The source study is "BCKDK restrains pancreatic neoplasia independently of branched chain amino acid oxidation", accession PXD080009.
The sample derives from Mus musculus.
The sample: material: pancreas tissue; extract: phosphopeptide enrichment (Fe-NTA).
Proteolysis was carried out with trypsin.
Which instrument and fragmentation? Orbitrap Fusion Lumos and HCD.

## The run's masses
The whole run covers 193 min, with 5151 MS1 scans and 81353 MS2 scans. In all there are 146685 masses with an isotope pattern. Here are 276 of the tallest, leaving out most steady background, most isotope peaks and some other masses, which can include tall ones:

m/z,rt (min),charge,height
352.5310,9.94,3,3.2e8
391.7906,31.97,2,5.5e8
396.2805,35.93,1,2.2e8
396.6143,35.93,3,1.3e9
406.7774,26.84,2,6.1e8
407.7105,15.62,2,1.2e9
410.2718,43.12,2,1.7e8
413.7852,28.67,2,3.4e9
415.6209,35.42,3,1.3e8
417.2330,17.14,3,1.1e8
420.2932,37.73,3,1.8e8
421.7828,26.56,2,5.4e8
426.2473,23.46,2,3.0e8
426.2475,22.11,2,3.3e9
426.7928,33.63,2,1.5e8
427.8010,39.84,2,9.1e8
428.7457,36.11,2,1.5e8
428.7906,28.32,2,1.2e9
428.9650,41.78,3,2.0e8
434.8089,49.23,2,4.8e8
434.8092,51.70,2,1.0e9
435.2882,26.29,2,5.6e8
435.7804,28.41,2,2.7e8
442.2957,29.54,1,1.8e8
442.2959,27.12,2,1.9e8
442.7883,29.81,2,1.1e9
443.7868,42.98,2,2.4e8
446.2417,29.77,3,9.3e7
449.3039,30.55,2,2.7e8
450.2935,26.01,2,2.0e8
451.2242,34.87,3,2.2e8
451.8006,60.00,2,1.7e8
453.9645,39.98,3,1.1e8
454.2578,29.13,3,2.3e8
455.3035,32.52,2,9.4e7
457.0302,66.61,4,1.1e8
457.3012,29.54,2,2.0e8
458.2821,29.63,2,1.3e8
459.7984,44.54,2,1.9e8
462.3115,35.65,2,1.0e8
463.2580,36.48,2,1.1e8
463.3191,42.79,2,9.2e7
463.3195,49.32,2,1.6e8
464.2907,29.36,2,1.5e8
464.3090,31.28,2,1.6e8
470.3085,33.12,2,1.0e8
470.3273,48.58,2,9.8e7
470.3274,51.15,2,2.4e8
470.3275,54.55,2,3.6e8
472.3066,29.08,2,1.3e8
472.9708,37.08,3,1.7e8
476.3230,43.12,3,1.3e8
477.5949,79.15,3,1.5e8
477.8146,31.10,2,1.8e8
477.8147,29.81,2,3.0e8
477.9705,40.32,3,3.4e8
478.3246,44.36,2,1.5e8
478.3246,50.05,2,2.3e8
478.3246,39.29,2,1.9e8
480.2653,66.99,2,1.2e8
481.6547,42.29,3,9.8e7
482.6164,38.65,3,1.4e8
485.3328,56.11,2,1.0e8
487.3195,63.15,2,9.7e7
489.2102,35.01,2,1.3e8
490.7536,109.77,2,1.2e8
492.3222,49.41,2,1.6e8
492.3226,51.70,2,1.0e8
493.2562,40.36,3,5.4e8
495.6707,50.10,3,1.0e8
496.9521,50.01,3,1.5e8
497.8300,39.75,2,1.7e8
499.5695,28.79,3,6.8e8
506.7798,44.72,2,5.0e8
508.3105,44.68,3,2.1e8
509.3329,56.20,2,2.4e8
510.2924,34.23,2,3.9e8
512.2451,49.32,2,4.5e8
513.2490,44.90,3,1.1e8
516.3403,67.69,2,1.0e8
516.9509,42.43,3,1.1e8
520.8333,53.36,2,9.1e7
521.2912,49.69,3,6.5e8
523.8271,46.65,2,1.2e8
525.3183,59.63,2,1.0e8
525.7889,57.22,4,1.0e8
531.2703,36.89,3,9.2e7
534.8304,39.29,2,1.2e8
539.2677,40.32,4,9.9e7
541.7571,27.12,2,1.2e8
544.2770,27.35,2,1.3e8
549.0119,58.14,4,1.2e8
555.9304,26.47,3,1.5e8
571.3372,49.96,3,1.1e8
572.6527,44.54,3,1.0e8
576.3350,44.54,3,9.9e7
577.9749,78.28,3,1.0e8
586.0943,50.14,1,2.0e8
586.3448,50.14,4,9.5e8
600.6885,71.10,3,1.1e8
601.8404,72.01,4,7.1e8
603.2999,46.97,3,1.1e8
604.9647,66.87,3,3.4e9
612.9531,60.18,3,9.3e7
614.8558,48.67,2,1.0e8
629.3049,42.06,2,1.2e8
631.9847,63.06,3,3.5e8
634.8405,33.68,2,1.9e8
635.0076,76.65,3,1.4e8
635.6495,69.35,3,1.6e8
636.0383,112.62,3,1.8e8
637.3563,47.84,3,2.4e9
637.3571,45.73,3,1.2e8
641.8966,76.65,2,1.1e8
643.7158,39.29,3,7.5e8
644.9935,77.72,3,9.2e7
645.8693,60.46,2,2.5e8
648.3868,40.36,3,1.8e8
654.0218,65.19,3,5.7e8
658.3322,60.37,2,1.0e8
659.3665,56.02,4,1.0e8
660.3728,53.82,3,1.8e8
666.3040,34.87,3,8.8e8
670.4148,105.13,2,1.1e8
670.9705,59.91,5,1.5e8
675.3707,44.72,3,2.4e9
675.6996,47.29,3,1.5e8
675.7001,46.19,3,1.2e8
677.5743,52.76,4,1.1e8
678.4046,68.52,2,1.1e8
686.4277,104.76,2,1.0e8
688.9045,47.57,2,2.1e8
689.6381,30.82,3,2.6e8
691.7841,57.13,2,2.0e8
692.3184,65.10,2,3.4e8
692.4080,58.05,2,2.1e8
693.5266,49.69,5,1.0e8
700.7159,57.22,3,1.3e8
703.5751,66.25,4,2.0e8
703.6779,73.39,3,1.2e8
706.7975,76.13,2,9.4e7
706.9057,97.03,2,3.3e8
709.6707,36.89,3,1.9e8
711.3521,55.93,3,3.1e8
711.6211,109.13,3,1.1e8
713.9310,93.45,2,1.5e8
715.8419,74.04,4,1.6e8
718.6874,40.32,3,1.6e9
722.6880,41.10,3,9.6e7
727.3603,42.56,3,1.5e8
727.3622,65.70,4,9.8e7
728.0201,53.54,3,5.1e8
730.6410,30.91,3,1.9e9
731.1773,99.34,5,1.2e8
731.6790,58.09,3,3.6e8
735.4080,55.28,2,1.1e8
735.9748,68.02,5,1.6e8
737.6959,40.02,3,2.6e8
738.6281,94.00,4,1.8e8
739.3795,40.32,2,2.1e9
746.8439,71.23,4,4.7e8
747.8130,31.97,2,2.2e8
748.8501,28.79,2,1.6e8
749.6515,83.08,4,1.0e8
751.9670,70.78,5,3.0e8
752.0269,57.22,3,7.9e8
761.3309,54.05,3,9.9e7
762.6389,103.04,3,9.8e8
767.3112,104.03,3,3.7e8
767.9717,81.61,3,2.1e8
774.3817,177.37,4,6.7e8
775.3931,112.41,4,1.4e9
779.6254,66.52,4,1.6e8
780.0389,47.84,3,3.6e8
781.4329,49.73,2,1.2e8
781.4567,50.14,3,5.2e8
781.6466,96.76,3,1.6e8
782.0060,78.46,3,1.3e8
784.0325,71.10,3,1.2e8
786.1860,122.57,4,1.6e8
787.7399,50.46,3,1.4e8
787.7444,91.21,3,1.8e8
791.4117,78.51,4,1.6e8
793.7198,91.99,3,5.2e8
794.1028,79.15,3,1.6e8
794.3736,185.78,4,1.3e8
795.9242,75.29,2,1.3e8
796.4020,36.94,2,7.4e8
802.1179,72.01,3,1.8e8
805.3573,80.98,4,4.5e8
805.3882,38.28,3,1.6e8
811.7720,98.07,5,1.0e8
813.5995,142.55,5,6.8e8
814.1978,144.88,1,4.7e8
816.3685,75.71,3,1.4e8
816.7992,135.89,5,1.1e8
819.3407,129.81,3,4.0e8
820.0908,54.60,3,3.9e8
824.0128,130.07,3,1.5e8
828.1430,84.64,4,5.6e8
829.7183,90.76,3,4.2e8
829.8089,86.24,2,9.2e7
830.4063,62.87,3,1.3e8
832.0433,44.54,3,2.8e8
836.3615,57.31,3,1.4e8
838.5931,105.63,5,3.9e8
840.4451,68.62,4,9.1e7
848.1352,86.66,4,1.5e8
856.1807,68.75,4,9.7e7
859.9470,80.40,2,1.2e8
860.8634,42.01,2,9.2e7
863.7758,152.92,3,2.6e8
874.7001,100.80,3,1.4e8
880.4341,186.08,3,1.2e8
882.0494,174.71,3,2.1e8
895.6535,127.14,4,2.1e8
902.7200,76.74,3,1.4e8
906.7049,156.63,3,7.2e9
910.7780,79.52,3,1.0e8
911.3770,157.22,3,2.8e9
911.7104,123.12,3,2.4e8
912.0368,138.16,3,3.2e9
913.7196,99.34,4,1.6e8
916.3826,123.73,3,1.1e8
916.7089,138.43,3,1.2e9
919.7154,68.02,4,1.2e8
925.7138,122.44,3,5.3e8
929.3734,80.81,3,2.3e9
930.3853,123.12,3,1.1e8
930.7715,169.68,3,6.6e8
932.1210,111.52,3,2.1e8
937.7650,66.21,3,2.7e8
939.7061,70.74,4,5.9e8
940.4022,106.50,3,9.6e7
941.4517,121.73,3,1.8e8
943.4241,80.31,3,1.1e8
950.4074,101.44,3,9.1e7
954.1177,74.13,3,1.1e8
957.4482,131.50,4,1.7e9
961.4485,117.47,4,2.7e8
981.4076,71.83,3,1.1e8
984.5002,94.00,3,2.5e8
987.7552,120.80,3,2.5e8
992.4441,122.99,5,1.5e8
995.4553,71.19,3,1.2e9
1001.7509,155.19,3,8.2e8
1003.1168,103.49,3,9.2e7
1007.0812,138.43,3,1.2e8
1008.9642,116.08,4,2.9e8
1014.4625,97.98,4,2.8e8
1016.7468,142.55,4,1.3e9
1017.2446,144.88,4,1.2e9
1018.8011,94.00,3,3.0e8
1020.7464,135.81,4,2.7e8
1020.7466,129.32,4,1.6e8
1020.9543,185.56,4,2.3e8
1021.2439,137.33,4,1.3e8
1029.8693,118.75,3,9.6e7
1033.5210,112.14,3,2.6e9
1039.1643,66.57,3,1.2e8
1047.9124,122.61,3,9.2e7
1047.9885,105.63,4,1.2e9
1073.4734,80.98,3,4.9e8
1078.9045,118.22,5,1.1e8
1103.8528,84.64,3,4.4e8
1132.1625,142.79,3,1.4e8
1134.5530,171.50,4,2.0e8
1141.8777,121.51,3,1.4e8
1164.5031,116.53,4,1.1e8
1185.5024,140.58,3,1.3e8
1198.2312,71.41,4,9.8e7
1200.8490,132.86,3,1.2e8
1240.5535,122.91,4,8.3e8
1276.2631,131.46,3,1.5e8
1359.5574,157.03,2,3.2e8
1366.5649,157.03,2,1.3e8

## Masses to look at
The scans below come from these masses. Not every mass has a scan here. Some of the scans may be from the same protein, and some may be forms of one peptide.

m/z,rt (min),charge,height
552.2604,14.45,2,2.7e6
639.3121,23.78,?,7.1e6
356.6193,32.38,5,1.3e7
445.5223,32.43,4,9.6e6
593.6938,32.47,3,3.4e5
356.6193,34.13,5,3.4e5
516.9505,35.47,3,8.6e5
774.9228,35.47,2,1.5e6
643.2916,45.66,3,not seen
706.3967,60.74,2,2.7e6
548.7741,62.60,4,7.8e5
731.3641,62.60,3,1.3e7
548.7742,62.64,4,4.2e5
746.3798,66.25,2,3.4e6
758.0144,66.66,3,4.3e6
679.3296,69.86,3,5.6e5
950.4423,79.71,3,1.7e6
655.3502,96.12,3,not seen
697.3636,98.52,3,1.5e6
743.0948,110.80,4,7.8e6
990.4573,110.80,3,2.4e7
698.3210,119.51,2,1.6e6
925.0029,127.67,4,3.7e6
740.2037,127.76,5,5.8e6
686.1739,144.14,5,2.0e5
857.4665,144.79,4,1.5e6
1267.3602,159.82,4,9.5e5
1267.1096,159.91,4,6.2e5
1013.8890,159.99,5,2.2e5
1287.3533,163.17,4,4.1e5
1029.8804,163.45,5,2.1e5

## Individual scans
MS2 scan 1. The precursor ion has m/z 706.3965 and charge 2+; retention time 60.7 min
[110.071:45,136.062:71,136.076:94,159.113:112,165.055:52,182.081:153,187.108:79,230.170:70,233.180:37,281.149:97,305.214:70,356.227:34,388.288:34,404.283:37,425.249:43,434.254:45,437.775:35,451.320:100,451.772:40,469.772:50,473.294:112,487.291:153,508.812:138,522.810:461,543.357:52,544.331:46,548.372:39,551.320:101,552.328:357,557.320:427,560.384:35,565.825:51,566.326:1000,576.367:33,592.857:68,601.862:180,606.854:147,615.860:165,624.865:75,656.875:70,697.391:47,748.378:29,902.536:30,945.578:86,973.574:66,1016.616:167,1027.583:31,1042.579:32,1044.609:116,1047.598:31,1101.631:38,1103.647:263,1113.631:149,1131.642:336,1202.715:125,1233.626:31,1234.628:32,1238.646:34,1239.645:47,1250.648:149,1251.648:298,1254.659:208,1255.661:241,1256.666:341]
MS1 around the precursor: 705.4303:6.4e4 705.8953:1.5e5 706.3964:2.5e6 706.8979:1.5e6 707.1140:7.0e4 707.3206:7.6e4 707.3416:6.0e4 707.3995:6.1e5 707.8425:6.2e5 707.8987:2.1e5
Peptide matches: {"(tmtpro)-VRPASSAASVY": "firm, 99%"}
Matched peaks: 136.076: immonium Y | 159.113: int SV-CO | 182.081: y1 | 187.108: int SV | 281.149: y2 | 305.214: cleaved tag | 404.283: b1 | 451.772: b6^2+ | 487.291: b7^2+ | 522.810: b8^2+ | 543.357: b2-NH3 | 557.320: b9-H2O^2+ | 560.384: b2 | 566.326: b9^2+ | 606.854: b10-H2O^2+ | 615.860: b10^2+ | 697.391: precursor-H2O^2+ | 902.536: b6 | 945.578: a7 | 973.574: b7 | 1016.616: a8 | 1027.583: b8-NH3 | 1044.609: b8 | 1103.647: a9 | 1113.631: b9-H2O | 1131.642: b9

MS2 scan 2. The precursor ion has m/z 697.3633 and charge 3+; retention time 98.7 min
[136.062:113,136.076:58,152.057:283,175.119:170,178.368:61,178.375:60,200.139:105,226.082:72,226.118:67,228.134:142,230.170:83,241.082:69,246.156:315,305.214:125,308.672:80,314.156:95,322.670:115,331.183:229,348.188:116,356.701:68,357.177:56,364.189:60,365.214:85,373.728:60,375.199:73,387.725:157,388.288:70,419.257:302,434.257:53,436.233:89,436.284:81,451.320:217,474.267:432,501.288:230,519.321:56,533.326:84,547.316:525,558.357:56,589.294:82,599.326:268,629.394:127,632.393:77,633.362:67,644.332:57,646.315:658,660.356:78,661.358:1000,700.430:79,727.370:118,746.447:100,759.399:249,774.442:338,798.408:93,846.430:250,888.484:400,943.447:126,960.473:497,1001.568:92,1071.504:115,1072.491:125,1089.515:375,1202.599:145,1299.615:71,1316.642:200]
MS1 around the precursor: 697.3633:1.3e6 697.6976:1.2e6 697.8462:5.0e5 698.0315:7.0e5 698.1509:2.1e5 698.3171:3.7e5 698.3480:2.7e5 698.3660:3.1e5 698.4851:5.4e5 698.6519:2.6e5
Peptide matches: {"(tmtpro)-NQNINLENSLGDVEAR": "firm, 99%"}
Matched peaks: 175.119: y1 | 200.139: int NI-CO | 228.134: int NI | 246.156: y2 | 305.214: cleaved tag | 357.177: int NLE | 375.199: y3 | 419.257: b1 | 474.267: y4 | 519.321: a2 | 547.316: b2 | 589.294: y5 | 633.362: a3 | 644.332: b3-NH3 | 646.315: y6 | 661.358: b3 | 746.447: a4 | 759.399: y7 | 774.442: b4 | 846.430: y8 | 888.484: b5 | 943.447: y9-NH3 | 960.473: y9 | 1001.568: b6 | 1071.504: y10-H2O | 1072.491: y10-NH3 | 1089.515: y10 | 1202.599: y11 | 1299.615: y12-NH3 | 1316.642: y12

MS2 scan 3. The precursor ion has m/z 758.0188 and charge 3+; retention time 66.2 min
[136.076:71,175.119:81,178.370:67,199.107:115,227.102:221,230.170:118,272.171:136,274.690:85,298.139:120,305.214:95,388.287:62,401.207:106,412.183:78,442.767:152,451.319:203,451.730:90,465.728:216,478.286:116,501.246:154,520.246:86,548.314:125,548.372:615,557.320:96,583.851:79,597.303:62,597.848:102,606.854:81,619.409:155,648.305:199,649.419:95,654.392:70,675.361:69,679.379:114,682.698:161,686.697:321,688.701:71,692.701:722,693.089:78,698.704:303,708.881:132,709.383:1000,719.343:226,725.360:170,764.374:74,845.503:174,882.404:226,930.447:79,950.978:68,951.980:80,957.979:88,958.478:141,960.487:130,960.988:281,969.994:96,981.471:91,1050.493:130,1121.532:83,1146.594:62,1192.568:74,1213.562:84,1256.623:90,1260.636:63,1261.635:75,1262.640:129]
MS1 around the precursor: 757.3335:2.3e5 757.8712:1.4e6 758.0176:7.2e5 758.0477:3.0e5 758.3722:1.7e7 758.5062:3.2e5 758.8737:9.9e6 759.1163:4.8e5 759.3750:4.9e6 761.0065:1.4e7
Peptide matches: {"(tmtpro)-VRPASS(ph)AAS(ph)VYAGAGGSGSR": "fair, 65%", "(tmtpro)-VRPAS(ph)SAAS(ph)VYAGAGGSGSR": "speculative, 20%"}
The fragments leave the site open.
Matched peaks (first sequence): 136.076: immonium Y | 175.119: y1 | 305.214: cleaved tag | 442.767: b6-H3PO4^2+ | 478.286: b7-H3PO4^2+ | 520.246: y6 | 597.303: b9-H3PO4^2+ | 648.305: y8 | 719.343: y9 | 725.360: precursor-H3PO4^3+ | 882.404: y10 | 981.471: y11 | 1050.493: y12-H3PO4 | 1121.532: y13-H3PO4 | 1192.568: y14-H3PO4

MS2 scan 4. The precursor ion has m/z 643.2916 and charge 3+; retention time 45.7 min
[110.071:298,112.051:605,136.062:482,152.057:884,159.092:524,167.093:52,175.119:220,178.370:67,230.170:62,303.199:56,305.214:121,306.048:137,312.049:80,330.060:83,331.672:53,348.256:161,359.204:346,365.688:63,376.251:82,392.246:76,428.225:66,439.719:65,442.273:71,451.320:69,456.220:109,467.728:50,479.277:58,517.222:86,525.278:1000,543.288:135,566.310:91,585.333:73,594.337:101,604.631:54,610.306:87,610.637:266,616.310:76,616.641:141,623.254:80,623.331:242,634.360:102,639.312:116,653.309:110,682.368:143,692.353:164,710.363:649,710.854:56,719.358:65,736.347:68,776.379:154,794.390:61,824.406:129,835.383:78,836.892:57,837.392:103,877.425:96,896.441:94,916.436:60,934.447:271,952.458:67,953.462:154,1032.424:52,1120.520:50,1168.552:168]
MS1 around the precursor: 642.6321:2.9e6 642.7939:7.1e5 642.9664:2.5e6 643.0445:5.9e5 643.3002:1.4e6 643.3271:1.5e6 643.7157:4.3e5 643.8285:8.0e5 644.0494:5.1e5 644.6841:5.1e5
Peptide matches: {"(tmtpro)-SSSGSWGTGGHPS(ph)PSR": "firm, 99%"}
Matched peaks: 110.071: immonium H | 159.092: immonium W | 175.119: y1 | 305.214: cleaved tag | 331.672: y6-H3PO4^2+ | 359.204: y3 | 392.246: b1 | 428.225: y4-H3PO4 | 467.728: y10-H3PO4^2+ | 479.277: b2 | 525.278: y5-H3PO4 | 566.310: b3 | 610.637: precursor-H3PO4^3+ | 623.254: y5 | 623.331: b4 | 653.309: b11^2+ | 682.368: a5 | 692.353: b5-H2O | 710.363: b5 | 719.358: y7-H3PO4 | 736.347: b13-H3PO4^2+ | 776.379: y8-H3PO4 | 877.425: y9-H3PO4 | 896.441: b6 | 934.447: y10-H3PO4 | 953.462: b7 | 1032.424: y10 | 1120.520: y11-H3PO4 | 1168.552: b10

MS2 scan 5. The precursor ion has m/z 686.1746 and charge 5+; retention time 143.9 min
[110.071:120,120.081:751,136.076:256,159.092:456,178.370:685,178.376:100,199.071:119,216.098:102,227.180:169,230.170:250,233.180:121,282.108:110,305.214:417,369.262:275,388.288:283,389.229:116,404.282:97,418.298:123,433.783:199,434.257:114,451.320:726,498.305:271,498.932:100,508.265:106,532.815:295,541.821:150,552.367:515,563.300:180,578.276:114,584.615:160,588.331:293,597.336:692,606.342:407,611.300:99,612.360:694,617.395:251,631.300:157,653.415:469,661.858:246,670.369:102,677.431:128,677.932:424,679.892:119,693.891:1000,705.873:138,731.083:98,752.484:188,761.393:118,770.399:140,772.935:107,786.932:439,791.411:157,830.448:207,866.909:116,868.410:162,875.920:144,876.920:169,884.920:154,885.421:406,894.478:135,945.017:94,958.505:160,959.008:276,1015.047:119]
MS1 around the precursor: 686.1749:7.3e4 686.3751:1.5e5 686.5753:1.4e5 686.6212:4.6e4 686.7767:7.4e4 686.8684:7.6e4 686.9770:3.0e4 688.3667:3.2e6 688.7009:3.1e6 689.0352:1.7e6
Peptide matches: {"(tmtpro)-EELDK(tmtpro)YWSQQIEESTTVVTTK(tmtpro)": "firm, 99%"}
Matched peaks: 136.076: immonium Y | 159.092: immonium W | 305.214: cleaved tag | 434.257: b1 | 451.320: y1 | 552.367: y2 | 563.300: b2 | 612.360: b5^2+ | 653.415: y3 | 693.891: b6^2+ | 752.484: y4 | 786.932: b7^2+ | 791.411: b4 | 830.448: b8^2+ | 894.478: b9^2+ | 958.505: b10^2+ | 959.008: b10^2+ isotope | 1015.047: b11^2+

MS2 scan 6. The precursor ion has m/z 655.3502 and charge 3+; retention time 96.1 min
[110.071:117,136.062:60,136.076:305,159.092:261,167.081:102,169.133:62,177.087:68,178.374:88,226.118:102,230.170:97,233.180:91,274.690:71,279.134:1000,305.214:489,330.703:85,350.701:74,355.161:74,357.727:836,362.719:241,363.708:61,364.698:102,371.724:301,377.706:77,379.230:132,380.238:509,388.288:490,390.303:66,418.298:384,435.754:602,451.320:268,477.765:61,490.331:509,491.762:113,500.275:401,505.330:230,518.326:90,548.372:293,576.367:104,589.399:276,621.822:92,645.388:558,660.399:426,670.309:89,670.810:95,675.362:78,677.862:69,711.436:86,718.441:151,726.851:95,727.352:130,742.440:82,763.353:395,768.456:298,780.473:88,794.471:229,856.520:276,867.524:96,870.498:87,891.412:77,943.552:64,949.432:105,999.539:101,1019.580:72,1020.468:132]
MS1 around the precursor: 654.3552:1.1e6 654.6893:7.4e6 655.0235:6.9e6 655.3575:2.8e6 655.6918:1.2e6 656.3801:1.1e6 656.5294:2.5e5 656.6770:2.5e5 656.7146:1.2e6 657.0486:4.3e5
Peptide matches: {"(tmtpro)-LSAS(ph)PQEVGK(tmtpro)PY": "firm, 99%"}
Matched peaks: 136.076: immonium Y | 279.134: y2 | 305.214: cleaved tag | 355.161: int PQE | 390.303: a1 | 418.298: b1 | 505.330: b2 | 548.372: a3 | 576.367: b3 | 589.399: int VGK(tmtpro) | 645.388: b4-H3PO4 | 711.436: y3 | 718.441: int EVGK(tmtpro) | 742.440: b5-H3PO4 | 768.456: y4 | 794.471: b10-H3PO4^2+ | 867.524: y5 | 870.498: b6-H3PO4 | 943.552: int PQEVGK(tmtpro) | 999.539: b7-H3PO4

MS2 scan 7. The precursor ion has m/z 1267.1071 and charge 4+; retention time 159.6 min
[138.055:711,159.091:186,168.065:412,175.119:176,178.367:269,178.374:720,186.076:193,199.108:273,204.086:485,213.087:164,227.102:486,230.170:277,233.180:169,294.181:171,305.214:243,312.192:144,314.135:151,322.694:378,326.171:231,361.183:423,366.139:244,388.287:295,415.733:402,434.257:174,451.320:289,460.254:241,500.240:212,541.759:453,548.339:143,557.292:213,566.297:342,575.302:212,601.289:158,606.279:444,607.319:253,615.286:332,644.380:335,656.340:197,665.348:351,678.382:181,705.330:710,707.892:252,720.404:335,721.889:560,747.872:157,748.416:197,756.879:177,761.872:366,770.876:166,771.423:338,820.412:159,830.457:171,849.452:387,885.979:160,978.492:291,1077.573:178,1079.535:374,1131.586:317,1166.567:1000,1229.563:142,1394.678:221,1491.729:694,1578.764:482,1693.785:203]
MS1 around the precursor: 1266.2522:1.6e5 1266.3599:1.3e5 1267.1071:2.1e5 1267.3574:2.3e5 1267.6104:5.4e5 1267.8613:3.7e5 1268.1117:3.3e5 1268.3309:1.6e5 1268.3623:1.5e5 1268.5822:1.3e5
Peptide matches: {"(tmtpro)-RNS(ph)WATEPTLVLDTEAK(tmtpro)DEPDWEDSPEVSTEELFVGER": "firm, 99%"}
Matched peaks: 159.091: immonium W | 175.119: y1 | 199.108: int PT | 213.087: int PD | 227.102: int EP | 294.181: int PTL-H2O | 305.214: cleaved tag | 312.192: int PTL | 314.135: int SPE | 322.694: b3-H3PO4^2+ | 326.171: int PEV | 361.183: y3 | 415.733: b4-H3PO4^2+ | 460.254: y4 | 500.240: b5^2+ | 541.759: b6-H2O^2+ | 548.339: int K(tmtpro)D | 566.297: b7-H3PO4^2+ | 606.279: b7-H2O^2+ | 607.319: y5 | 615.286: b7^2+ | 644.380: b3-H3PO4 | 665.348: b9-H3PO4^2+ | 705.330: b9-H2O^2+ | 720.404: y6 | 721.889: b10-H3PO4^2+ | 748.416: int EAK(tmtpro)D | 761.872: b10-H2O^2+ | 770.876: b10^2+ | 771.423: b11-H3PO4^2+ | 820.412: b11^2+ | 830.457: b4-H3PO4 | 849.452: y7 | 978.492: y8 | 1079.535: y9 | 1131.586: b7-H3PO4 | 1166.567: y10 | 1229.563: b7 | 1394.678: y12 | 1491.729: y13 | 1578.764: y14 | 1693.785: y15

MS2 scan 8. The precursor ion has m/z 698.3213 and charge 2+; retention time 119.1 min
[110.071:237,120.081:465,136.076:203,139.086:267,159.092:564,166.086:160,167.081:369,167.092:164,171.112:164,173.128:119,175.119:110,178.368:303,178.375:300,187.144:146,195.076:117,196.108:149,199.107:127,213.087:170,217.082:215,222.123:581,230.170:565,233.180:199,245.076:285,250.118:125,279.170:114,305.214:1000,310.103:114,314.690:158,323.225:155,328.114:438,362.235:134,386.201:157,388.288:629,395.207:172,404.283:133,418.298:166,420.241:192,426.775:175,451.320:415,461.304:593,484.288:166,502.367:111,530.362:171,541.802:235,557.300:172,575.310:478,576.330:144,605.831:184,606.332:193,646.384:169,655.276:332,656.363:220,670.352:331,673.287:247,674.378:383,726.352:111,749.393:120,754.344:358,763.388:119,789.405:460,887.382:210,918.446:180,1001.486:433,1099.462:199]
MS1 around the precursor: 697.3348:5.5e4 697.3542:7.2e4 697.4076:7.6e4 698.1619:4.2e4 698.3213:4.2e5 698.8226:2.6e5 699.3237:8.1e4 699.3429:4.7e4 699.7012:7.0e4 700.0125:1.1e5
Peptide matches: {"(tmtpro)-GS(ph)GSVDETLF": "good, 90%", "(tmtpro)-GSGS(ph)VDETLF": "speculative, 10%"}
The fragments leave the site open.
Matched peaks (first sequence): 120.081: immonium F | 166.086: y1 | 279.170: y2 | 305.214: cleaved tag | 362.235: b1 | 575.310: b4-H3PO4 | 655.276: b4-H2O | 673.287: b4 | 674.378: b5-H3PO4 | 754.344: b5-H2O | 789.405: b6-H3PO4 | 887.382: b6 | 918.446: b7-H3PO4 | 1099.462: b8-H2O

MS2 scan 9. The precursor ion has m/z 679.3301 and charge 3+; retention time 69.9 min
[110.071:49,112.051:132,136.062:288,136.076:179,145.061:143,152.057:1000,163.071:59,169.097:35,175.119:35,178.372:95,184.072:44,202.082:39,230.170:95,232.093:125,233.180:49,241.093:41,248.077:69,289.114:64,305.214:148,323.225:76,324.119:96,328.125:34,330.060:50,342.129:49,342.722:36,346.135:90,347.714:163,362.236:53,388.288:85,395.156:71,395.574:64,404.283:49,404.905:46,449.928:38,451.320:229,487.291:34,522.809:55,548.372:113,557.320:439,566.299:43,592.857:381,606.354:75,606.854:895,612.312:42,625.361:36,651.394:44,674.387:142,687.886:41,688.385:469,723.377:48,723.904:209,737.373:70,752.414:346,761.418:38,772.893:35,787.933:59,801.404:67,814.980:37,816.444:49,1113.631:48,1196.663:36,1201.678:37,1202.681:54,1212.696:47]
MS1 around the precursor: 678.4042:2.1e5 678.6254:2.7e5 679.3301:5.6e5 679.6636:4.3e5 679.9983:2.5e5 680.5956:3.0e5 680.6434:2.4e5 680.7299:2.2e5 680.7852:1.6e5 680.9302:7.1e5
Relative to scan 1, this peptide measures about 624.19 Da heavier. The peaks in common include that scan's b1, b7^2+ and b8^2+.
Peptide matches: {"(tmtpro)-VRPASSAAS(ph)VYAGAGGSGS": "good, 90%"}
Matched peaks: 136.076: immonium Y | 145.061: y2-H2O | 163.071: y2 | 169.097: int PA | 184.072: int GGS-H2O | 202.082: int GGS | 232.093: y3-H2O | 289.114: y4-H2O | 305.214: cleaved tag | 346.135: y5-H2O | 404.283: b1 | 487.291: b7^2+ | 522.809: b8^2+ | 557.320: b9-H3PO4^2+ | 606.854: b10-H3PO4^2+ | 688.385: b11-H3PO4^2+ | 723.904: b12-H3PO4^2+ | 737.373: b11^2+ | 752.414: b13-H3PO4^2+ | 772.893: b12^2+ | 787.933: b14-H3PO4^2+ | 801.404: b13^2+ | 816.444: b15-H3PO4^2+ | 1113.631: b9-H3PO4 | 1212.696: b10-H3PO4

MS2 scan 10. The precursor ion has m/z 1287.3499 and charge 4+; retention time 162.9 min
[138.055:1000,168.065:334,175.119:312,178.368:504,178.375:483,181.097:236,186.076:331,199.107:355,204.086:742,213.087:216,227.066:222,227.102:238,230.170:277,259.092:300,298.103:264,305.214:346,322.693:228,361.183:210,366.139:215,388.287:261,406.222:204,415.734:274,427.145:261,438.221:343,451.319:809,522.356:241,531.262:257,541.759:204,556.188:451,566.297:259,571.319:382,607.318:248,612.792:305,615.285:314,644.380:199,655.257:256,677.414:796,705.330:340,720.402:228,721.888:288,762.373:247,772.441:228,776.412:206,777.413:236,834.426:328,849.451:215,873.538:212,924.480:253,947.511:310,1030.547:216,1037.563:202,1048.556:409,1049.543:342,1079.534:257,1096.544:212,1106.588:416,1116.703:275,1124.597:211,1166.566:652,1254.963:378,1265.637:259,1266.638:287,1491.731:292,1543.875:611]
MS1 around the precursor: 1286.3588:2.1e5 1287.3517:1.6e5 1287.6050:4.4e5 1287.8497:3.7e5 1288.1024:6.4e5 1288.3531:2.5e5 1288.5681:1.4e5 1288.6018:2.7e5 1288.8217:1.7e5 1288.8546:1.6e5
Peptide matches: {"(tmtpro)-RNS(ph)WATEPTLVLDTEAK(tmtpro)DEPDWEDS(ph)PEVSTEELFVGER selected as M+1": "tentative, 60%", "(tmtpro)-RNS(ph)WATEPT(ph)LVLDTEAK(tmtpro)DEPDWEDSPEVSTEELFVGER selected as M+1": "speculative, 10%", "(tmtpro)-RNS(ph)WATEPTLVLDT(ph)EAK(tmtpro)DEPDWEDSPEVSTEELFVGER selected as M+1": "speculative, 10%", "(tmtpro)-RNS(ph)WAT(ph)EPTLVLDTEAK(tmtpro)DEPDWEDSPEVSTEELFVGER selected as M+1": "speculative, 5%"}
The fragments leave the site open.
Matched peaks (first sequence): 175.119: y1 | 181.097: y3^2+ | 305.214: cleaved tag | 322.693: b3-H3PO4^2+ | 361.183: y3 | 415.734: b4-H3PO4^2+ | 531.262: y9-H2O^2+ | 541.759: b6-H2O^2+ | 566.297: b7-H3PO4^2+ | 607.318: y5 | 615.285: b7^2+ | 644.380: b3-H3PO4 | 705.330: b9-H2O^2+ | 720.402: y6 | 721.888: b10-H3PO4^2+ | 849.451: y7 | 1079.534: y9 | 1166.566: y10 | 1265.637: y11 | 1266.638: y11 isotope | 1491.731: y13

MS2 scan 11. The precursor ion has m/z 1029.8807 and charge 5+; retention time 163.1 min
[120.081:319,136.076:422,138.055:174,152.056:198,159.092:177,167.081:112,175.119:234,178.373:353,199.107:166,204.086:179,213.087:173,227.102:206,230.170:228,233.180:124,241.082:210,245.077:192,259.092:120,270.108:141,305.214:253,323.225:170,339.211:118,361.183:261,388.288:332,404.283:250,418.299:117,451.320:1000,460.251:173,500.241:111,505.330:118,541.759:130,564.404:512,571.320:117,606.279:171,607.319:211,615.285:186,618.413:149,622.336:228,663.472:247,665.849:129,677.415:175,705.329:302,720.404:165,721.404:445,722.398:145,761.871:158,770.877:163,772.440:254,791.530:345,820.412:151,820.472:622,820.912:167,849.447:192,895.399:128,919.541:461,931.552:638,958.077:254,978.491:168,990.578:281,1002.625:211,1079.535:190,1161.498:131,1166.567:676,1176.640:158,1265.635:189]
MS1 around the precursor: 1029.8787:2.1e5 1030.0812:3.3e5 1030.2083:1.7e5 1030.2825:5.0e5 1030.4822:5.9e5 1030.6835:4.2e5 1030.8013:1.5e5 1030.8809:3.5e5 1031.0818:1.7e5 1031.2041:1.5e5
Compared with scan 7, the neutral mass is about 79.97 Da heavier. Recurring here: scan 7's y3, y4, y5, y6, y7, y8, y9 and y10.
Peptide matches: {"(tmtpro)-RNS(ph)WAT(ph)EPTLVLDTEAK(tmtpro)DEPDWEDSPEVSTEELFVGER": "good, 85%"}
Matched peaks: 120.081: immonium F | 159.092: immonium W | 175.119: y1 | 305.214: cleaved tag | 361.183: y3 | 460.251: y4 | 500.241: b5^2+ | 541.759: b6-H3PO4^2+ | 606.279: b7-H3PO4^2+ | 607.319: y5 | 705.329: b9-H3PO4^2+ | 720.404: y6 | 761.871: b10-H3PO4^2+ | 849.447: y7 | 978.491: y8 | 1079.535: y9 | 1166.567: y10 | 1265.635: y11

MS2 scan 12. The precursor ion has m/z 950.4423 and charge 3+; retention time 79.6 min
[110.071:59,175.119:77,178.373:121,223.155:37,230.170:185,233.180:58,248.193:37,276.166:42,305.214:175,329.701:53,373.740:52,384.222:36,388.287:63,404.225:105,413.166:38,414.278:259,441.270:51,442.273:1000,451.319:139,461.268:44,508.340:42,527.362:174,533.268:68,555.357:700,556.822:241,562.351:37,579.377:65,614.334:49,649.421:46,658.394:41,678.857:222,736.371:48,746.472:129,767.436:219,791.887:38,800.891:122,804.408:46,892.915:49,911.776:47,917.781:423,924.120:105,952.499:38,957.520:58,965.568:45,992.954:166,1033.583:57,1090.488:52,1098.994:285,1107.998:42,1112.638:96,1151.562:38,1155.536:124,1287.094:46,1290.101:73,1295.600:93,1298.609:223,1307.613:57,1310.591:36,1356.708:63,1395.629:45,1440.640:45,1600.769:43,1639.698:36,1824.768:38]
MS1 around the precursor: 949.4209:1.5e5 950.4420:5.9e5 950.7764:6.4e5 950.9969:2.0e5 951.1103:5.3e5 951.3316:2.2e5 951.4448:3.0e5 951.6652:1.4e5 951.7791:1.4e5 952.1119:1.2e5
Peptide matches: {"(tmtpro)-HLPDAES(ph)DEDEDFK(tmtpro)EQTR": "firm, 99%"}
Matched peaks: 110.071: immonium H | 175.119: y1 | 276.166: y2 | 305.214: cleaved tag | 384.222: b4^2+ | 404.225: y3 | 413.166: int PDAE | 414.278: a1 | 442.273: b1 | 527.362: a2 | 533.268: y4 | 555.357: b2 | 556.822: y6^2+ | 562.351: int K(tmtpro)E | 614.334: y7^2+ | 678.857: y8^2+ | 736.371: y9^2+ | 767.436: b4 | 791.887: y10-H2O^2+ | 800.891: y10^2+ | 892.915: y12-H3PO4^2+ | 917.781: precursor-H3PO4^3+ | 965.568: y5 | 992.954: y14-H3PO4^2+ | 1098.994: y16-H3PO4^2+ | 1112.638: y6 | 1151.562: b8-H3PO4 | 1155.536: y17-H3PO4^2+ | 1356.708: y8 | 1395.629: b10-H3PO4 | 1600.769: y10 | 1639.698: b12-H3PO4

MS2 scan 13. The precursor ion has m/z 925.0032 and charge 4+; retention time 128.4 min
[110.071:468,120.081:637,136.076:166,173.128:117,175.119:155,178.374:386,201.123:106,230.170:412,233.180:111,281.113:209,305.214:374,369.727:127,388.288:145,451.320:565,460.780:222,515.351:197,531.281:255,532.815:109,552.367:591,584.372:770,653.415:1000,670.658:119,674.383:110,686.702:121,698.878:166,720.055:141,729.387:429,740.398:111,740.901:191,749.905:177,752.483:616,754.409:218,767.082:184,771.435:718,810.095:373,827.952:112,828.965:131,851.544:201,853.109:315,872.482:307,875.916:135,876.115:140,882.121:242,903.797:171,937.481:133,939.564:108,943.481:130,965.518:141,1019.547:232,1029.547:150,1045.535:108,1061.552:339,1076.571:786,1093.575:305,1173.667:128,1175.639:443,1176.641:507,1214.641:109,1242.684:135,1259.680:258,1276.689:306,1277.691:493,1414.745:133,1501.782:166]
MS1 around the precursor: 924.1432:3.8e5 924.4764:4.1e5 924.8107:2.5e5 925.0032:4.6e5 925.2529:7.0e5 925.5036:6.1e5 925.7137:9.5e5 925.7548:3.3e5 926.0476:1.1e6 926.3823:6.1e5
Compared with scan 5, this peptide measures about 270.15 Da heavier. Recurring here: that scan's y1, y2, y3 and y4. Shifted by that mass, divided by the ion's charge: that scan's b4 to 1061.552 (b6 here), b6^2+ to 828.965 (b8^2+ here), b8^2+ to 965.518 (b10^2+ here), b9^2+ to 1029.547 (b11^2+ here), b10^2+ to 1093.575 (b12^2+ here).
Peptide matches: {"(tmtpro)-NREELDK(tmtpro)YWSQQIEESTTVVTTK(tmtpro)": "firm, 99%"}
Matched peaks: 136.076: immonium Y | 305.214: cleaved tag | 451.320: y1 | 531.281: b6^2+ | 552.367: y2 | 653.415: y3 | 686.702: b11^3+ | 729.387: b12^3+ | 752.483: y4 | 767.082: b13^3+ | 810.095: b14^3+ | 828.965: b8^2+ | 851.544: y5 | 853.109: b15^3+ | 882.121: b16^3+ | 965.518: b10^2+ | 1029.547: b11^2+ | 1061.552: b6 | 1093.575: b12^2+ | 1214.641: b14^2+

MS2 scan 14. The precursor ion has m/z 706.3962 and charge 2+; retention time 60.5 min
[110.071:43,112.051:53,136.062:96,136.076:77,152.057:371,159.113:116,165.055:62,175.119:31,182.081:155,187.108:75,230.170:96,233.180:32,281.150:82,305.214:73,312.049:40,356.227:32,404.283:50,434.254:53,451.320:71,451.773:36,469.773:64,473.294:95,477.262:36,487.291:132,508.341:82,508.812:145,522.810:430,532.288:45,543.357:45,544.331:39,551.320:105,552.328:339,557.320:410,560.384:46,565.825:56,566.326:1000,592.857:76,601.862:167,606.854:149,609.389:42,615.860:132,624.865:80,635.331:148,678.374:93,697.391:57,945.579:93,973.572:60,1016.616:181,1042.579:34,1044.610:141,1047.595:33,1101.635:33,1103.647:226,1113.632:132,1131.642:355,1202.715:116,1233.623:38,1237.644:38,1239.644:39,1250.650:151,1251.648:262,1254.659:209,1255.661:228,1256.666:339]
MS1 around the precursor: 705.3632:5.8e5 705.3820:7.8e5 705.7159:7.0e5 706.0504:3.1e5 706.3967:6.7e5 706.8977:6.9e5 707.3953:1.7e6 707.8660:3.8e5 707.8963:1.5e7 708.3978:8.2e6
Same precursor as scan 1 and at about the same time. Recurring here: that scan's b7^2+, b8, b8^2+, b9, b9^2+, b10^2+, y1 and y2.
Peptide matches: {"(tmtpro)-VRPASSAASVY": "firm, 99%"}
Matched peaks: 136.076: immonium Y | 159.113: int SV-CO | 182.081: y1 | 187.108: int SV | 281.150: y2 | 305.214: cleaved tag | 404.283: b1 | 451.773: b6^2+ | 487.291: b7^2+ | 522.810: b8^2+ | 543.357: b2-NH3 | 557.320: b9-H2O^2+ | 560.384: b2 | 566.326: b9^2+ | 606.854: b10-H2O^2+ | 615.860: b10^2+ | 697.391: precursor-H2O^2+ | 945.579: a7 | 973.572: b7 | 1016.616: a8 | 1044.610: b8 | 1103.647: a9 | 1113.632: b9-H2O | 1131.642: b9

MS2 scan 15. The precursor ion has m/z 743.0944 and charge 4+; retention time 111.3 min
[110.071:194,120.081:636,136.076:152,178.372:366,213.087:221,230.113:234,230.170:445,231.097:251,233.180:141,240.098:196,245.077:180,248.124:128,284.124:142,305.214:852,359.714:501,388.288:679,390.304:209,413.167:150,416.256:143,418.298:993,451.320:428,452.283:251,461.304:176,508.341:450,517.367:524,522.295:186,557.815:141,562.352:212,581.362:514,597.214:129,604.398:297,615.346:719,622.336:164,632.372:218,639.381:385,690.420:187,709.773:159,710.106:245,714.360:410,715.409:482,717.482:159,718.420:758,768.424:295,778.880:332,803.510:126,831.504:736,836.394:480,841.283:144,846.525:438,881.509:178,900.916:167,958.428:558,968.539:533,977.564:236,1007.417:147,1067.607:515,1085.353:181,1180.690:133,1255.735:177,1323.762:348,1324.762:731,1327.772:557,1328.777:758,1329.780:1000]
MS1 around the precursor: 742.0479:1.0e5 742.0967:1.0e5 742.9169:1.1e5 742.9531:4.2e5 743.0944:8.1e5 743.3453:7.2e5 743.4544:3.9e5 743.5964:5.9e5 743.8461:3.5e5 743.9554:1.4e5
Peptide matches: {"(tmtpro)-IYHLPDAES(ph)DEDEDFK(tmtpro)EQT": "firm, 99%"}
Matched peaks: 110.071: immonium H | 120.081: immonium F | 136.076: immonium Y | 230.113: y2-H2O | 231.097: y2-NH3 | 248.124: y2 | 284.124: int PDA | 305.214: cleaved tag | 359.714: b3^2+ | 390.304: a1 | 413.167: int PDAE | 416.256: b4^2+ | 418.298: b1 | 522.295: b6^2+ | 557.815: b7^2+ | 581.362: b2 | 622.336: b8^2+ | 690.420: a3 | 714.360: b10-H3PO4^2+ | 718.420: b3 | 778.880: b11-H3PO4^2+ | 803.510: a4 | 831.504: b4 | 836.394: b12-H3PO4^2+ | 900.916: b13-H3PO4^2+ | 958.428: b14-H3PO4^2+ | 1007.417: b14^2+

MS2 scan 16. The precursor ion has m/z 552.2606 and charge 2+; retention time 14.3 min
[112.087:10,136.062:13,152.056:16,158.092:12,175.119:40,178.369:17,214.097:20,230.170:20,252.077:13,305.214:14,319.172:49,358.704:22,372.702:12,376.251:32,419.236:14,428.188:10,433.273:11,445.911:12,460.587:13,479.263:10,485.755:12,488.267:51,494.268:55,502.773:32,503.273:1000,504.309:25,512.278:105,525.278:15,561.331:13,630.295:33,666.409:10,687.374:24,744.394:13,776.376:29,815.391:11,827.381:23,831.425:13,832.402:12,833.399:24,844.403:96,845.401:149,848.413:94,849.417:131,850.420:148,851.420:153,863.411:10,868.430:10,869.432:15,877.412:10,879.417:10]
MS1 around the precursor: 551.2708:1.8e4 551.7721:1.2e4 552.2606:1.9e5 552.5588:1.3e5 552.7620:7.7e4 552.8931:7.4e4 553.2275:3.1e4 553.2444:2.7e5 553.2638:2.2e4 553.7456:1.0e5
Peptide matches: {"(tmtpro)-AGAGGS(ph)GSR": "good, 90%"}
Matched peaks: 112.087: immonium R-NH3 | 158.092: y1-NH3 | 175.119: y1 | 305.214: cleaved tag | 319.172: y3 | 376.251: b1 | 433.273: b2 | 503.273: precursor-H3PO4^2+ | 504.309: b3 | 561.331: b4 | 630.295: y8-H3PO4 | 687.374: b6-H3PO4 | 744.394: b7-H3PO4 | 831.425: b8-H3PO4

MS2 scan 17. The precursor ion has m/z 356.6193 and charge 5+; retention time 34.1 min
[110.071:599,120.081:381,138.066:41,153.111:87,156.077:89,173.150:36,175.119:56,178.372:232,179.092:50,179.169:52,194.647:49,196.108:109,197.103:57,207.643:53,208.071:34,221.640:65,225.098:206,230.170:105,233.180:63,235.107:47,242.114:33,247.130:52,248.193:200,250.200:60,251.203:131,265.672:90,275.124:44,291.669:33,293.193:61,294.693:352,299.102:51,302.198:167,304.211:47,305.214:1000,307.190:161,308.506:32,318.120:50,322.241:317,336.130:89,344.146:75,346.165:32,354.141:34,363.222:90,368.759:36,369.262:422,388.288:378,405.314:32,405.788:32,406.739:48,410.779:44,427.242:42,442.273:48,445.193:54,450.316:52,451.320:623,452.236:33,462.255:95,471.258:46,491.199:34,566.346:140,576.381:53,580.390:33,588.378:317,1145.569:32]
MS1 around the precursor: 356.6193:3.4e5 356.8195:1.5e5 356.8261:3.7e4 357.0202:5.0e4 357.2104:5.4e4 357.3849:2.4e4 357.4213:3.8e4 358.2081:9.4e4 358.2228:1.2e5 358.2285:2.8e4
Peptide matches: {"(tmtpro)-K(tmtpro)TESHHK(tmtpro)": "firm, 99%"}
Matched peaks: 110.071: immonium H | 294.693: y2^2+ | 305.214: cleaved tag | 336.130: int ESH-H2O | 354.141: int ESH | 363.222: y3^2+ | 369.262: b1^2+ | 406.739: y4^2+ | 410.779: b2-H2O^2+ | 451.320: y1 | 462.255: y5-H2O^2+ | 471.258: y5^2+ | 491.199: int ESHH | 588.378: y2

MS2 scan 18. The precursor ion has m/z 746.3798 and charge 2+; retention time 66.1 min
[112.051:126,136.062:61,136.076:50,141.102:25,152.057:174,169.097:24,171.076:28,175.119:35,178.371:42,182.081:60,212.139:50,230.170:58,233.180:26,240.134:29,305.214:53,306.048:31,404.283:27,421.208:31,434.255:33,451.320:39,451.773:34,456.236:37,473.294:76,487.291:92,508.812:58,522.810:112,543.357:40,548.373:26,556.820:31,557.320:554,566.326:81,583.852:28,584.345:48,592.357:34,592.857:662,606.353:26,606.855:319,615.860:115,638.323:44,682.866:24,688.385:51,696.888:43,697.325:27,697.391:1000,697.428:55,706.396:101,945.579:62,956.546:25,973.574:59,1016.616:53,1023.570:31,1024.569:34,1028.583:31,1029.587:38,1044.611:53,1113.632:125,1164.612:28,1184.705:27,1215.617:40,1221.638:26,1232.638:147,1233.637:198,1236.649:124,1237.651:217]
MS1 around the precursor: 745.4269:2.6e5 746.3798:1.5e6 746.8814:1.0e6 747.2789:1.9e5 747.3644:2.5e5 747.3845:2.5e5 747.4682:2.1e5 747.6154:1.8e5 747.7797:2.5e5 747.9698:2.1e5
Compared with scan 1, the neutral mass is about 79.97 Da heavier. Shared peaks include scan 1's b1, b6^2+, b7, b7^2+, b8, b8^2+ and y1.
Peptide matches: {"(tmtpro)-VRPASSAAS(ph)VY": "firm, 99%"}
Matched peaks: 136.076: immonium Y | 141.102: int PA-CO | 169.097: int PA | 182.081: y1 | 305.214: cleaved tag | 404.283: b1 | 421.208: y4-H3PO4 | 451.773: b6^2+ | 487.291: b7^2+ | 522.810: b8^2+ | 543.357: b2-NH3 | 557.320: b9-H3PO4^2+ | 606.855: b10-H3PO4^2+ | 697.391: precursor-H3PO4^2+ | 945.579: a7 | 956.546: b7-NH3 | 973.574: b7 | 1016.616: a8 | 1044.611: b8 | 1113.632: b9-H3PO4

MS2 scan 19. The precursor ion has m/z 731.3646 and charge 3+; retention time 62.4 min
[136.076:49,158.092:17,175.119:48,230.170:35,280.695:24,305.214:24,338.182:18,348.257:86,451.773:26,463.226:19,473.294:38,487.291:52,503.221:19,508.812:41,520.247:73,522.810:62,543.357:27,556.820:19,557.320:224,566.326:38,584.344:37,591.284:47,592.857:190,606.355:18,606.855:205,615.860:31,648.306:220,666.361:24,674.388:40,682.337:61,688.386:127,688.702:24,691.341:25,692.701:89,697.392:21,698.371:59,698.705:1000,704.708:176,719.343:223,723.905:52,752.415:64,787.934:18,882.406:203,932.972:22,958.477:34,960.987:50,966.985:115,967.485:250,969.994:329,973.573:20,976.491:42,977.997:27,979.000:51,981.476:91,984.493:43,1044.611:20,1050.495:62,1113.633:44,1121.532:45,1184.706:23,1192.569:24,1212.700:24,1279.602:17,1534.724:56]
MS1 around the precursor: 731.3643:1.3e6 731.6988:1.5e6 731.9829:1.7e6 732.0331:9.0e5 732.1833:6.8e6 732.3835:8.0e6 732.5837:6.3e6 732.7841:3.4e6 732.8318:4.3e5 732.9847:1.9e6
Compared with scan 18, the neutral mass is about 700.33 Da heavier. Shared peaks include that scan's b6^2+, b7, b7^2+, b8 and b8^2+. Moved by the same mass: that scan's y1 to 882.406 (y10 here).
Peptide matches: {"(tmtpro)-VRPASSAAS(ph)VYAGAGGSGSR": "firm, 99%"}
Matched peaks: 136.076: immonium Y | 158.092: y1-NH3 | 175.119: y1 | 280.695: b2^2+ | 305.214: cleaved tag | 451.773: b6^2+ | 463.226: y5 | 487.291: b7^2+ | 503.221: y6-NH3 | 520.247: y6 | 522.810: b8^2+ | 543.357: b2-NH3 | 557.320: b9-H3PO4^2+ | 591.284: y7 | 606.855: b10-H3PO4^2+ | 648.306: y8 | 688.386: b11-H3PO4^2+ | 698.705: precursor-H3PO4^3+ | 719.343: y9 | 723.905: b12-H3PO4^2+ | 752.415: b13-H3PO4^2+ | 787.934: b14-H3PO4^2+ | 882.406: y10 | 973.573: b7 | 981.476: y11 | 1044.611: b8 | 1050.495: y12-H3PO4 | 1113.633: b9-H3PO4 | 1121.532: y13-H3PO4 | 1192.569: y14-H3PO4 | 1212.700: b10-H3PO4 | 1279.602: y15-H3PO4 | 1534.724: y18-H3PO4

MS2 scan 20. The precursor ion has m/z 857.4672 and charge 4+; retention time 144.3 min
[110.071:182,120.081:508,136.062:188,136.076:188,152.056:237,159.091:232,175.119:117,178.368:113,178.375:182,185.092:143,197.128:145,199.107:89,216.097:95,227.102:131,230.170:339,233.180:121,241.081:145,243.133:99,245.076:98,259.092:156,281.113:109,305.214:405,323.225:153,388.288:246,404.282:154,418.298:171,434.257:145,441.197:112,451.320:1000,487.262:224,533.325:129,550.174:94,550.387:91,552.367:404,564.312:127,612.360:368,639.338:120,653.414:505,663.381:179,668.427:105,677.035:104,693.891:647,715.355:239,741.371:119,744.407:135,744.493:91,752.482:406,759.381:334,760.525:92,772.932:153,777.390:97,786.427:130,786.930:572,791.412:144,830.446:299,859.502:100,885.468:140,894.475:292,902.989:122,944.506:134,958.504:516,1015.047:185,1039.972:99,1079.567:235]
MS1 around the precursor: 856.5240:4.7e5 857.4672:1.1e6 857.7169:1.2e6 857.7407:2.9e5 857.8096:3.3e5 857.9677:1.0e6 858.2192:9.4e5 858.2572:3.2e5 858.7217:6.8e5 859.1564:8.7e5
The same neutral mass as scan 5, in a different charge state and at about the same time. Shared peaks include that scan's b8^2+, b9^2+, b10^2+, b11^2+, y1, y2, y3 and y4.
Peptide matches: {"(tmtpro)-EELDK(tmtpro)YWSQQIEESTTVVTTK(tmtpro)": "firm, 99%"}
Matched peaks: 136.076: immonium Y | 159.091: immonium W | 216.097: int SQ | 241.081: int EE-H2O | 243.133: int EL | 259.092: int EE | 305.214: cleaved tag | 434.257: b1 | 451.320: y1 | 552.367: y2 | 612.360: b5^2+ | 653.414: y3 | 693.891: b6^2+ | 752.482: y4 | 786.930: b7^2+ | 791.412: b4 | 830.446: b8^2+ | 885.468: b9-H2O^2+ | 894.475: b9^2+ | 958.504: b10^2+ | 1015.047: b11^2+ | 1079.567: b12^2+

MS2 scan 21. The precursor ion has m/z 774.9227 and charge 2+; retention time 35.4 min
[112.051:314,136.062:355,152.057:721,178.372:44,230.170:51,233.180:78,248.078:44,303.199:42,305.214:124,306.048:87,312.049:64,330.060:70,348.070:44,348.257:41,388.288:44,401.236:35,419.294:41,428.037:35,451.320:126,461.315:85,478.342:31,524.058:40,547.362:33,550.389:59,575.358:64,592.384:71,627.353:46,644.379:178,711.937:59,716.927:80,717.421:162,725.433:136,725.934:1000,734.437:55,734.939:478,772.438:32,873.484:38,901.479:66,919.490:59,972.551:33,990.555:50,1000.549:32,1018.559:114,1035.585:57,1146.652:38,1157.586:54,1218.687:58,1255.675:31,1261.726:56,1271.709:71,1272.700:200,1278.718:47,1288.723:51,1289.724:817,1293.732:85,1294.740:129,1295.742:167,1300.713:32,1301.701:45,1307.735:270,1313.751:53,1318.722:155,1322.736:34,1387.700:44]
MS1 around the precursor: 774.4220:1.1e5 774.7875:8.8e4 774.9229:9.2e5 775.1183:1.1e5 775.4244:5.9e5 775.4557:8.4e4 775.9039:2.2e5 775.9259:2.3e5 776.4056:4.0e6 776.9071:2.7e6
Peptide matches: {"(tmtpro)-RNS(ph)QEVK(tmtpro)": "firm, 99%"}
Matched peaks: 305.214: cleaved tag | 451.320: y1 | 461.315: b1 | 547.362: a2 | 550.389: y2 | 575.358: b2 | 644.379: b3-H3PO4 | 725.934: precursor-H3PO4^2+ | 772.438: b4-H3PO4 | 901.479: b5-H3PO4 | 990.555: y6-H3PO4 | 1000.549: b6-H3PO4

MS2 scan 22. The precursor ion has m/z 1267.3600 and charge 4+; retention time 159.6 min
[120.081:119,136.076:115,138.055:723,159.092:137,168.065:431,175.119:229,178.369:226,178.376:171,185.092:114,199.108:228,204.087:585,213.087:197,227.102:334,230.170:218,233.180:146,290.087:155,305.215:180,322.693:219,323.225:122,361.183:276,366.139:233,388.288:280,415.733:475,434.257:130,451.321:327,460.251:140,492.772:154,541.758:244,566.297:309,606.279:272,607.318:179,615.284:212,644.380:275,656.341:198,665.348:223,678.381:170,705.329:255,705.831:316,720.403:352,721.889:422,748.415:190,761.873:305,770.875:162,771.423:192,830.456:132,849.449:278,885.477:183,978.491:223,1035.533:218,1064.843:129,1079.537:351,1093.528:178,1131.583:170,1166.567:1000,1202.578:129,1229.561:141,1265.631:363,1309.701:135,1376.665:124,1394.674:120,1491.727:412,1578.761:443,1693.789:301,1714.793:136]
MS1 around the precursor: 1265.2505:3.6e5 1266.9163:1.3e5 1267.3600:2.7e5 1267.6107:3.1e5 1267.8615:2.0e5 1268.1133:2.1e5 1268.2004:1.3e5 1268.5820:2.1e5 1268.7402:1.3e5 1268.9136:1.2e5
Peptide matches: {"(tmtpro)-RNS(ph)WATEPTLVLDTEAK(tmtpro)DEPDWEDSPEVSTEELFVGER selected as M+1": "firm, 99%"}
Matched peaks: 120.081: immonium F | 159.092: immonium W | 175.119: y1 | 185.092: int SP | 199.108: int PT | 213.087: int PD | 227.102: int EP | 305.215: cleaved tag | 322.693: b3-H3PO4^2+ | 361.183: y3 | 415.733: b4-H3PO4^2+ | 460.251: y4 | 541.758: b6-H2O^2+ | 566.297: b7-H3PO4^2+ | 606.279: b7-H2O^2+ | 607.318: y5 | 615.284: b7^2+ | 644.380: b3-H3PO4 | 665.348: b9-H3PO4^2+ | 705.329: b9-H2O^2+ | 705.831: b9-H2O^2+ isotope | 720.403: y6 | 721.889: b10-H3PO4^2+ | 748.415: int EAK(tmtpro)D | 761.873: b10-H2O^2+ | 770.875: b10^2+ | 771.423: b11-H3PO4^2+ | 830.456: b4-H3PO4 | 849.449: y7 | 885.477: b13-H3PO4^2+ | 978.491: y8 | 1079.537: y9 | 1131.583: b7-H3PO4 | 1166.567: y10 | 1229.561: b7 | 1265.631: y11 | 1309.701: b18-H3PO4^2+ | 1376.665: y12-H2O | 1394.674: y12 | 1491.727: y13 | 1578.761: y14 | 1693.789: y15

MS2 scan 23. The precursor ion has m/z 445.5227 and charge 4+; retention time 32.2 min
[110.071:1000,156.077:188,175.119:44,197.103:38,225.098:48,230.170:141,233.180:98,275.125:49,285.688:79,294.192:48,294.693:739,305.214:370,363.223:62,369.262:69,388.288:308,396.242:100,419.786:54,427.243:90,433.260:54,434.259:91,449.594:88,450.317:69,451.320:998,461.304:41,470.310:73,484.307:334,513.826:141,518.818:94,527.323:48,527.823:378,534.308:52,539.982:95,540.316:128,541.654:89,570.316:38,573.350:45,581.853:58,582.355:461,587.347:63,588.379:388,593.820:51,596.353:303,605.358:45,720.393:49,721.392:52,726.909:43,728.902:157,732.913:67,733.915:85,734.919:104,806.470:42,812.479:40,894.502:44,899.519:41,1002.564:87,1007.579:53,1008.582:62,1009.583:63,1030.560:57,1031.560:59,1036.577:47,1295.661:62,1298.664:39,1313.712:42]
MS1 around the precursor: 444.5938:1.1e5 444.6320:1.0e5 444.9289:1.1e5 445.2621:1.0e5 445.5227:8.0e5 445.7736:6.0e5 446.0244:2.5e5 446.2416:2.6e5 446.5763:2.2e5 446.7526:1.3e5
The same neutral mass as scan 17, in a different charge state, but 2 min earlier. The peaks in common include that scan's b1^2+, y1, y2, y2^2+ and y3^2+.
Peptide matches: {"(tmtpro)-K(tmtpro)TESHHK(tmtpro)": "firm, 99%"}
Matched peaks: 110.071: immonium H | 197.103: int SH-CO | 225.098: int SH | 275.125: int HH | 294.693: y2^2+ | 305.214: cleaved tag | 363.223: y3^2+ | 369.262: b1^2+ | 419.786: b2^2+ | 451.320: y1 | 484.307: b3^2+ | 518.818: b4-H2O^2+ | 527.823: b4^2+ | 587.347: b5-H2O^2+ | 588.379: y2 | 596.353: b5^2+

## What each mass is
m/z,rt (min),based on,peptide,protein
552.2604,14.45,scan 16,(tmtpro)-AGAGGS(ph)GSR,Krt18 (or a close relative)
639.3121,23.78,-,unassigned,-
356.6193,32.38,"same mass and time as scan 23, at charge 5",(tmtpro)-K(tmtpro)TESHHK(tmtpro),H2ac4 (or a close relative)
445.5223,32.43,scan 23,(tmtpro)-K(tmtpro)TESHHK(tmtpro),H2ac4 (or a close relative)
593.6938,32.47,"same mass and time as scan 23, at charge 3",(tmtpro)-K(tmtpro)TESHHK(tmtpro),H2ac4 (or a close relative)
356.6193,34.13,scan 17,(tmtpro)-K(tmtpro)TESHHK(tmtpro),H2ac4 (or a close relative)
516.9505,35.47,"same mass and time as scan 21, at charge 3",(tmtpro)-RNS(ph)QEVK(tmtpro),Apobr
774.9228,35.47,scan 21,(tmtpro)-RNS(ph)QEVK(tmtpro),Apobr
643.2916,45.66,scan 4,(tmtpro)-SSSGSWGTGGHPS(ph)PSR,Tcf4
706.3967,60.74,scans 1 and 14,(tmtpro)-VRPASSAASVY,Krt18 (or a close relative)
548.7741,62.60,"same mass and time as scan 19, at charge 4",(tmtpro)-VRPASSAAS(ph)VYAGAGGSGSR,Krt18 (or a close relative)
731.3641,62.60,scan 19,(tmtpro)-VRPASSAAS(ph)VYAGAGGSGSR,Krt18 (or a close relative)
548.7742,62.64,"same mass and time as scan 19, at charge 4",(tmtpro)-VRPASSAAS(ph)VYAGAGGSGSR,Krt18 (or a close relative)
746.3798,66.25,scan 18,(tmtpro)-VRPASSAAS(ph)VY,Krt18 (or a close relative)
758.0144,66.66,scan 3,(tmtpro)-VRPASS(ph)AAS(ph)VYAGAGGSGSR (site uncertain),Krt18 (or a close relative)
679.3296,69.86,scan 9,(tmtpro)-VRPASSAAS(ph)VYAGAGGSGS,Krt18 (or a close relative)
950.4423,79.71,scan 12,(tmtpro)-HLPDAES(ph)DEDEDFK(tmtpro)EQTR,Septin2
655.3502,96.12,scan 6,(tmtpro)-LSAS(ph)PQEVGK(tmtpro)PY,Rtn4
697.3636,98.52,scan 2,(tmtpro)-NQNINLENSLGDVEAR,Krt18 (or a close relative)
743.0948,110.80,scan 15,(tmtpro)-IYHLPDAES(ph)DEDEDFK(tmtpro)EQT,Septin2
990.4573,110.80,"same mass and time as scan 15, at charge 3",(tmtpro)-IYHLPDAES(ph)DEDEDFK(tmtpro)EQT,Septin2
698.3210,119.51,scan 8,(tmtpro)-GS(ph)GSVDETLF (site uncertain),Rtn4
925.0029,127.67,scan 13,(tmtpro)-NREELDK(tmtpro)YWSQQIEESTTVVTTK(tmtpro),Krt18 (or a close relative)
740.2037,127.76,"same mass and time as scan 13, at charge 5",(tmtpro)-NREELDK(tmtpro)YWSQQIEESTTVVTTK(tmtpro),Krt18 (or a close relative)
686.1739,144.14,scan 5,(tmtpro)-EELDK(tmtpro)YWSQQIEESTTVVTTK(tmtpro),Krt18 (or a close relative)
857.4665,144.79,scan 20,(tmtpro)-EELDK(tmtpro)YWSQQIEESTTVVTTK(tmtpro),Krt18 (or a close relative)
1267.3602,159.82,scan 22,(tmtpro)-RNS(ph)WATEPTLVLDTEAK(tmtpro)DEPDWEDSPEVSTEELFVGER selected as M+1,Apobr
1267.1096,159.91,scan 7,(tmtpro)-RNS(ph)WATEPTLVLDTEAK(tmtpro)DEPDWEDSPEVSTEELFVGER,Apobr
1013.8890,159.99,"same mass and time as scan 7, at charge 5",(tmtpro)-RNS(ph)WATEPTLVLDTEAK(tmtpro)DEPDWEDSPEVSTEELFVGER,Apobr
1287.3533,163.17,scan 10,(tmtpro)-RNS(ph)WATEPTLVLDTEAK(tmtpro)DEPDWEDS(ph)PEVSTEELFVGER selected as M+1 (site uncertain),Apobr
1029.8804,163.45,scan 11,(tmtpro)-RNS(ph)WAT(ph)EPTLVLDTEAK(tmtpro)DEPDWEDSPEVSTEELFVGER,Apobr

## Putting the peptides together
- Scans 1, 2, 3, 5, 9, 13, 14, 16, 18, 19 and 20: 7 peptides of Keratin, type I cytoskeletal 18 (Krt18, P05784). These scans cover residues 27-46, 256-278 and 308-323 of its 423 residues.
- Scans 6 and 8: 2 peptides of Reticulon-4 (Rtn4, Q99P72). These scans cover residues 164-173 and 765-776 of its 1162 residues.
- Scans 7, 10, 11, 21 and 22: 2 peptides of Apolipoprotein B receptor (Apobr, Q8VBT6). These scans cover residues 396-433 and 518-524 of its 942 residues.
- Scans 12 and 15: 2 peptides of Septin-2 (Septin2, P42208). These scans cover residues 210-229 of its 361 residues.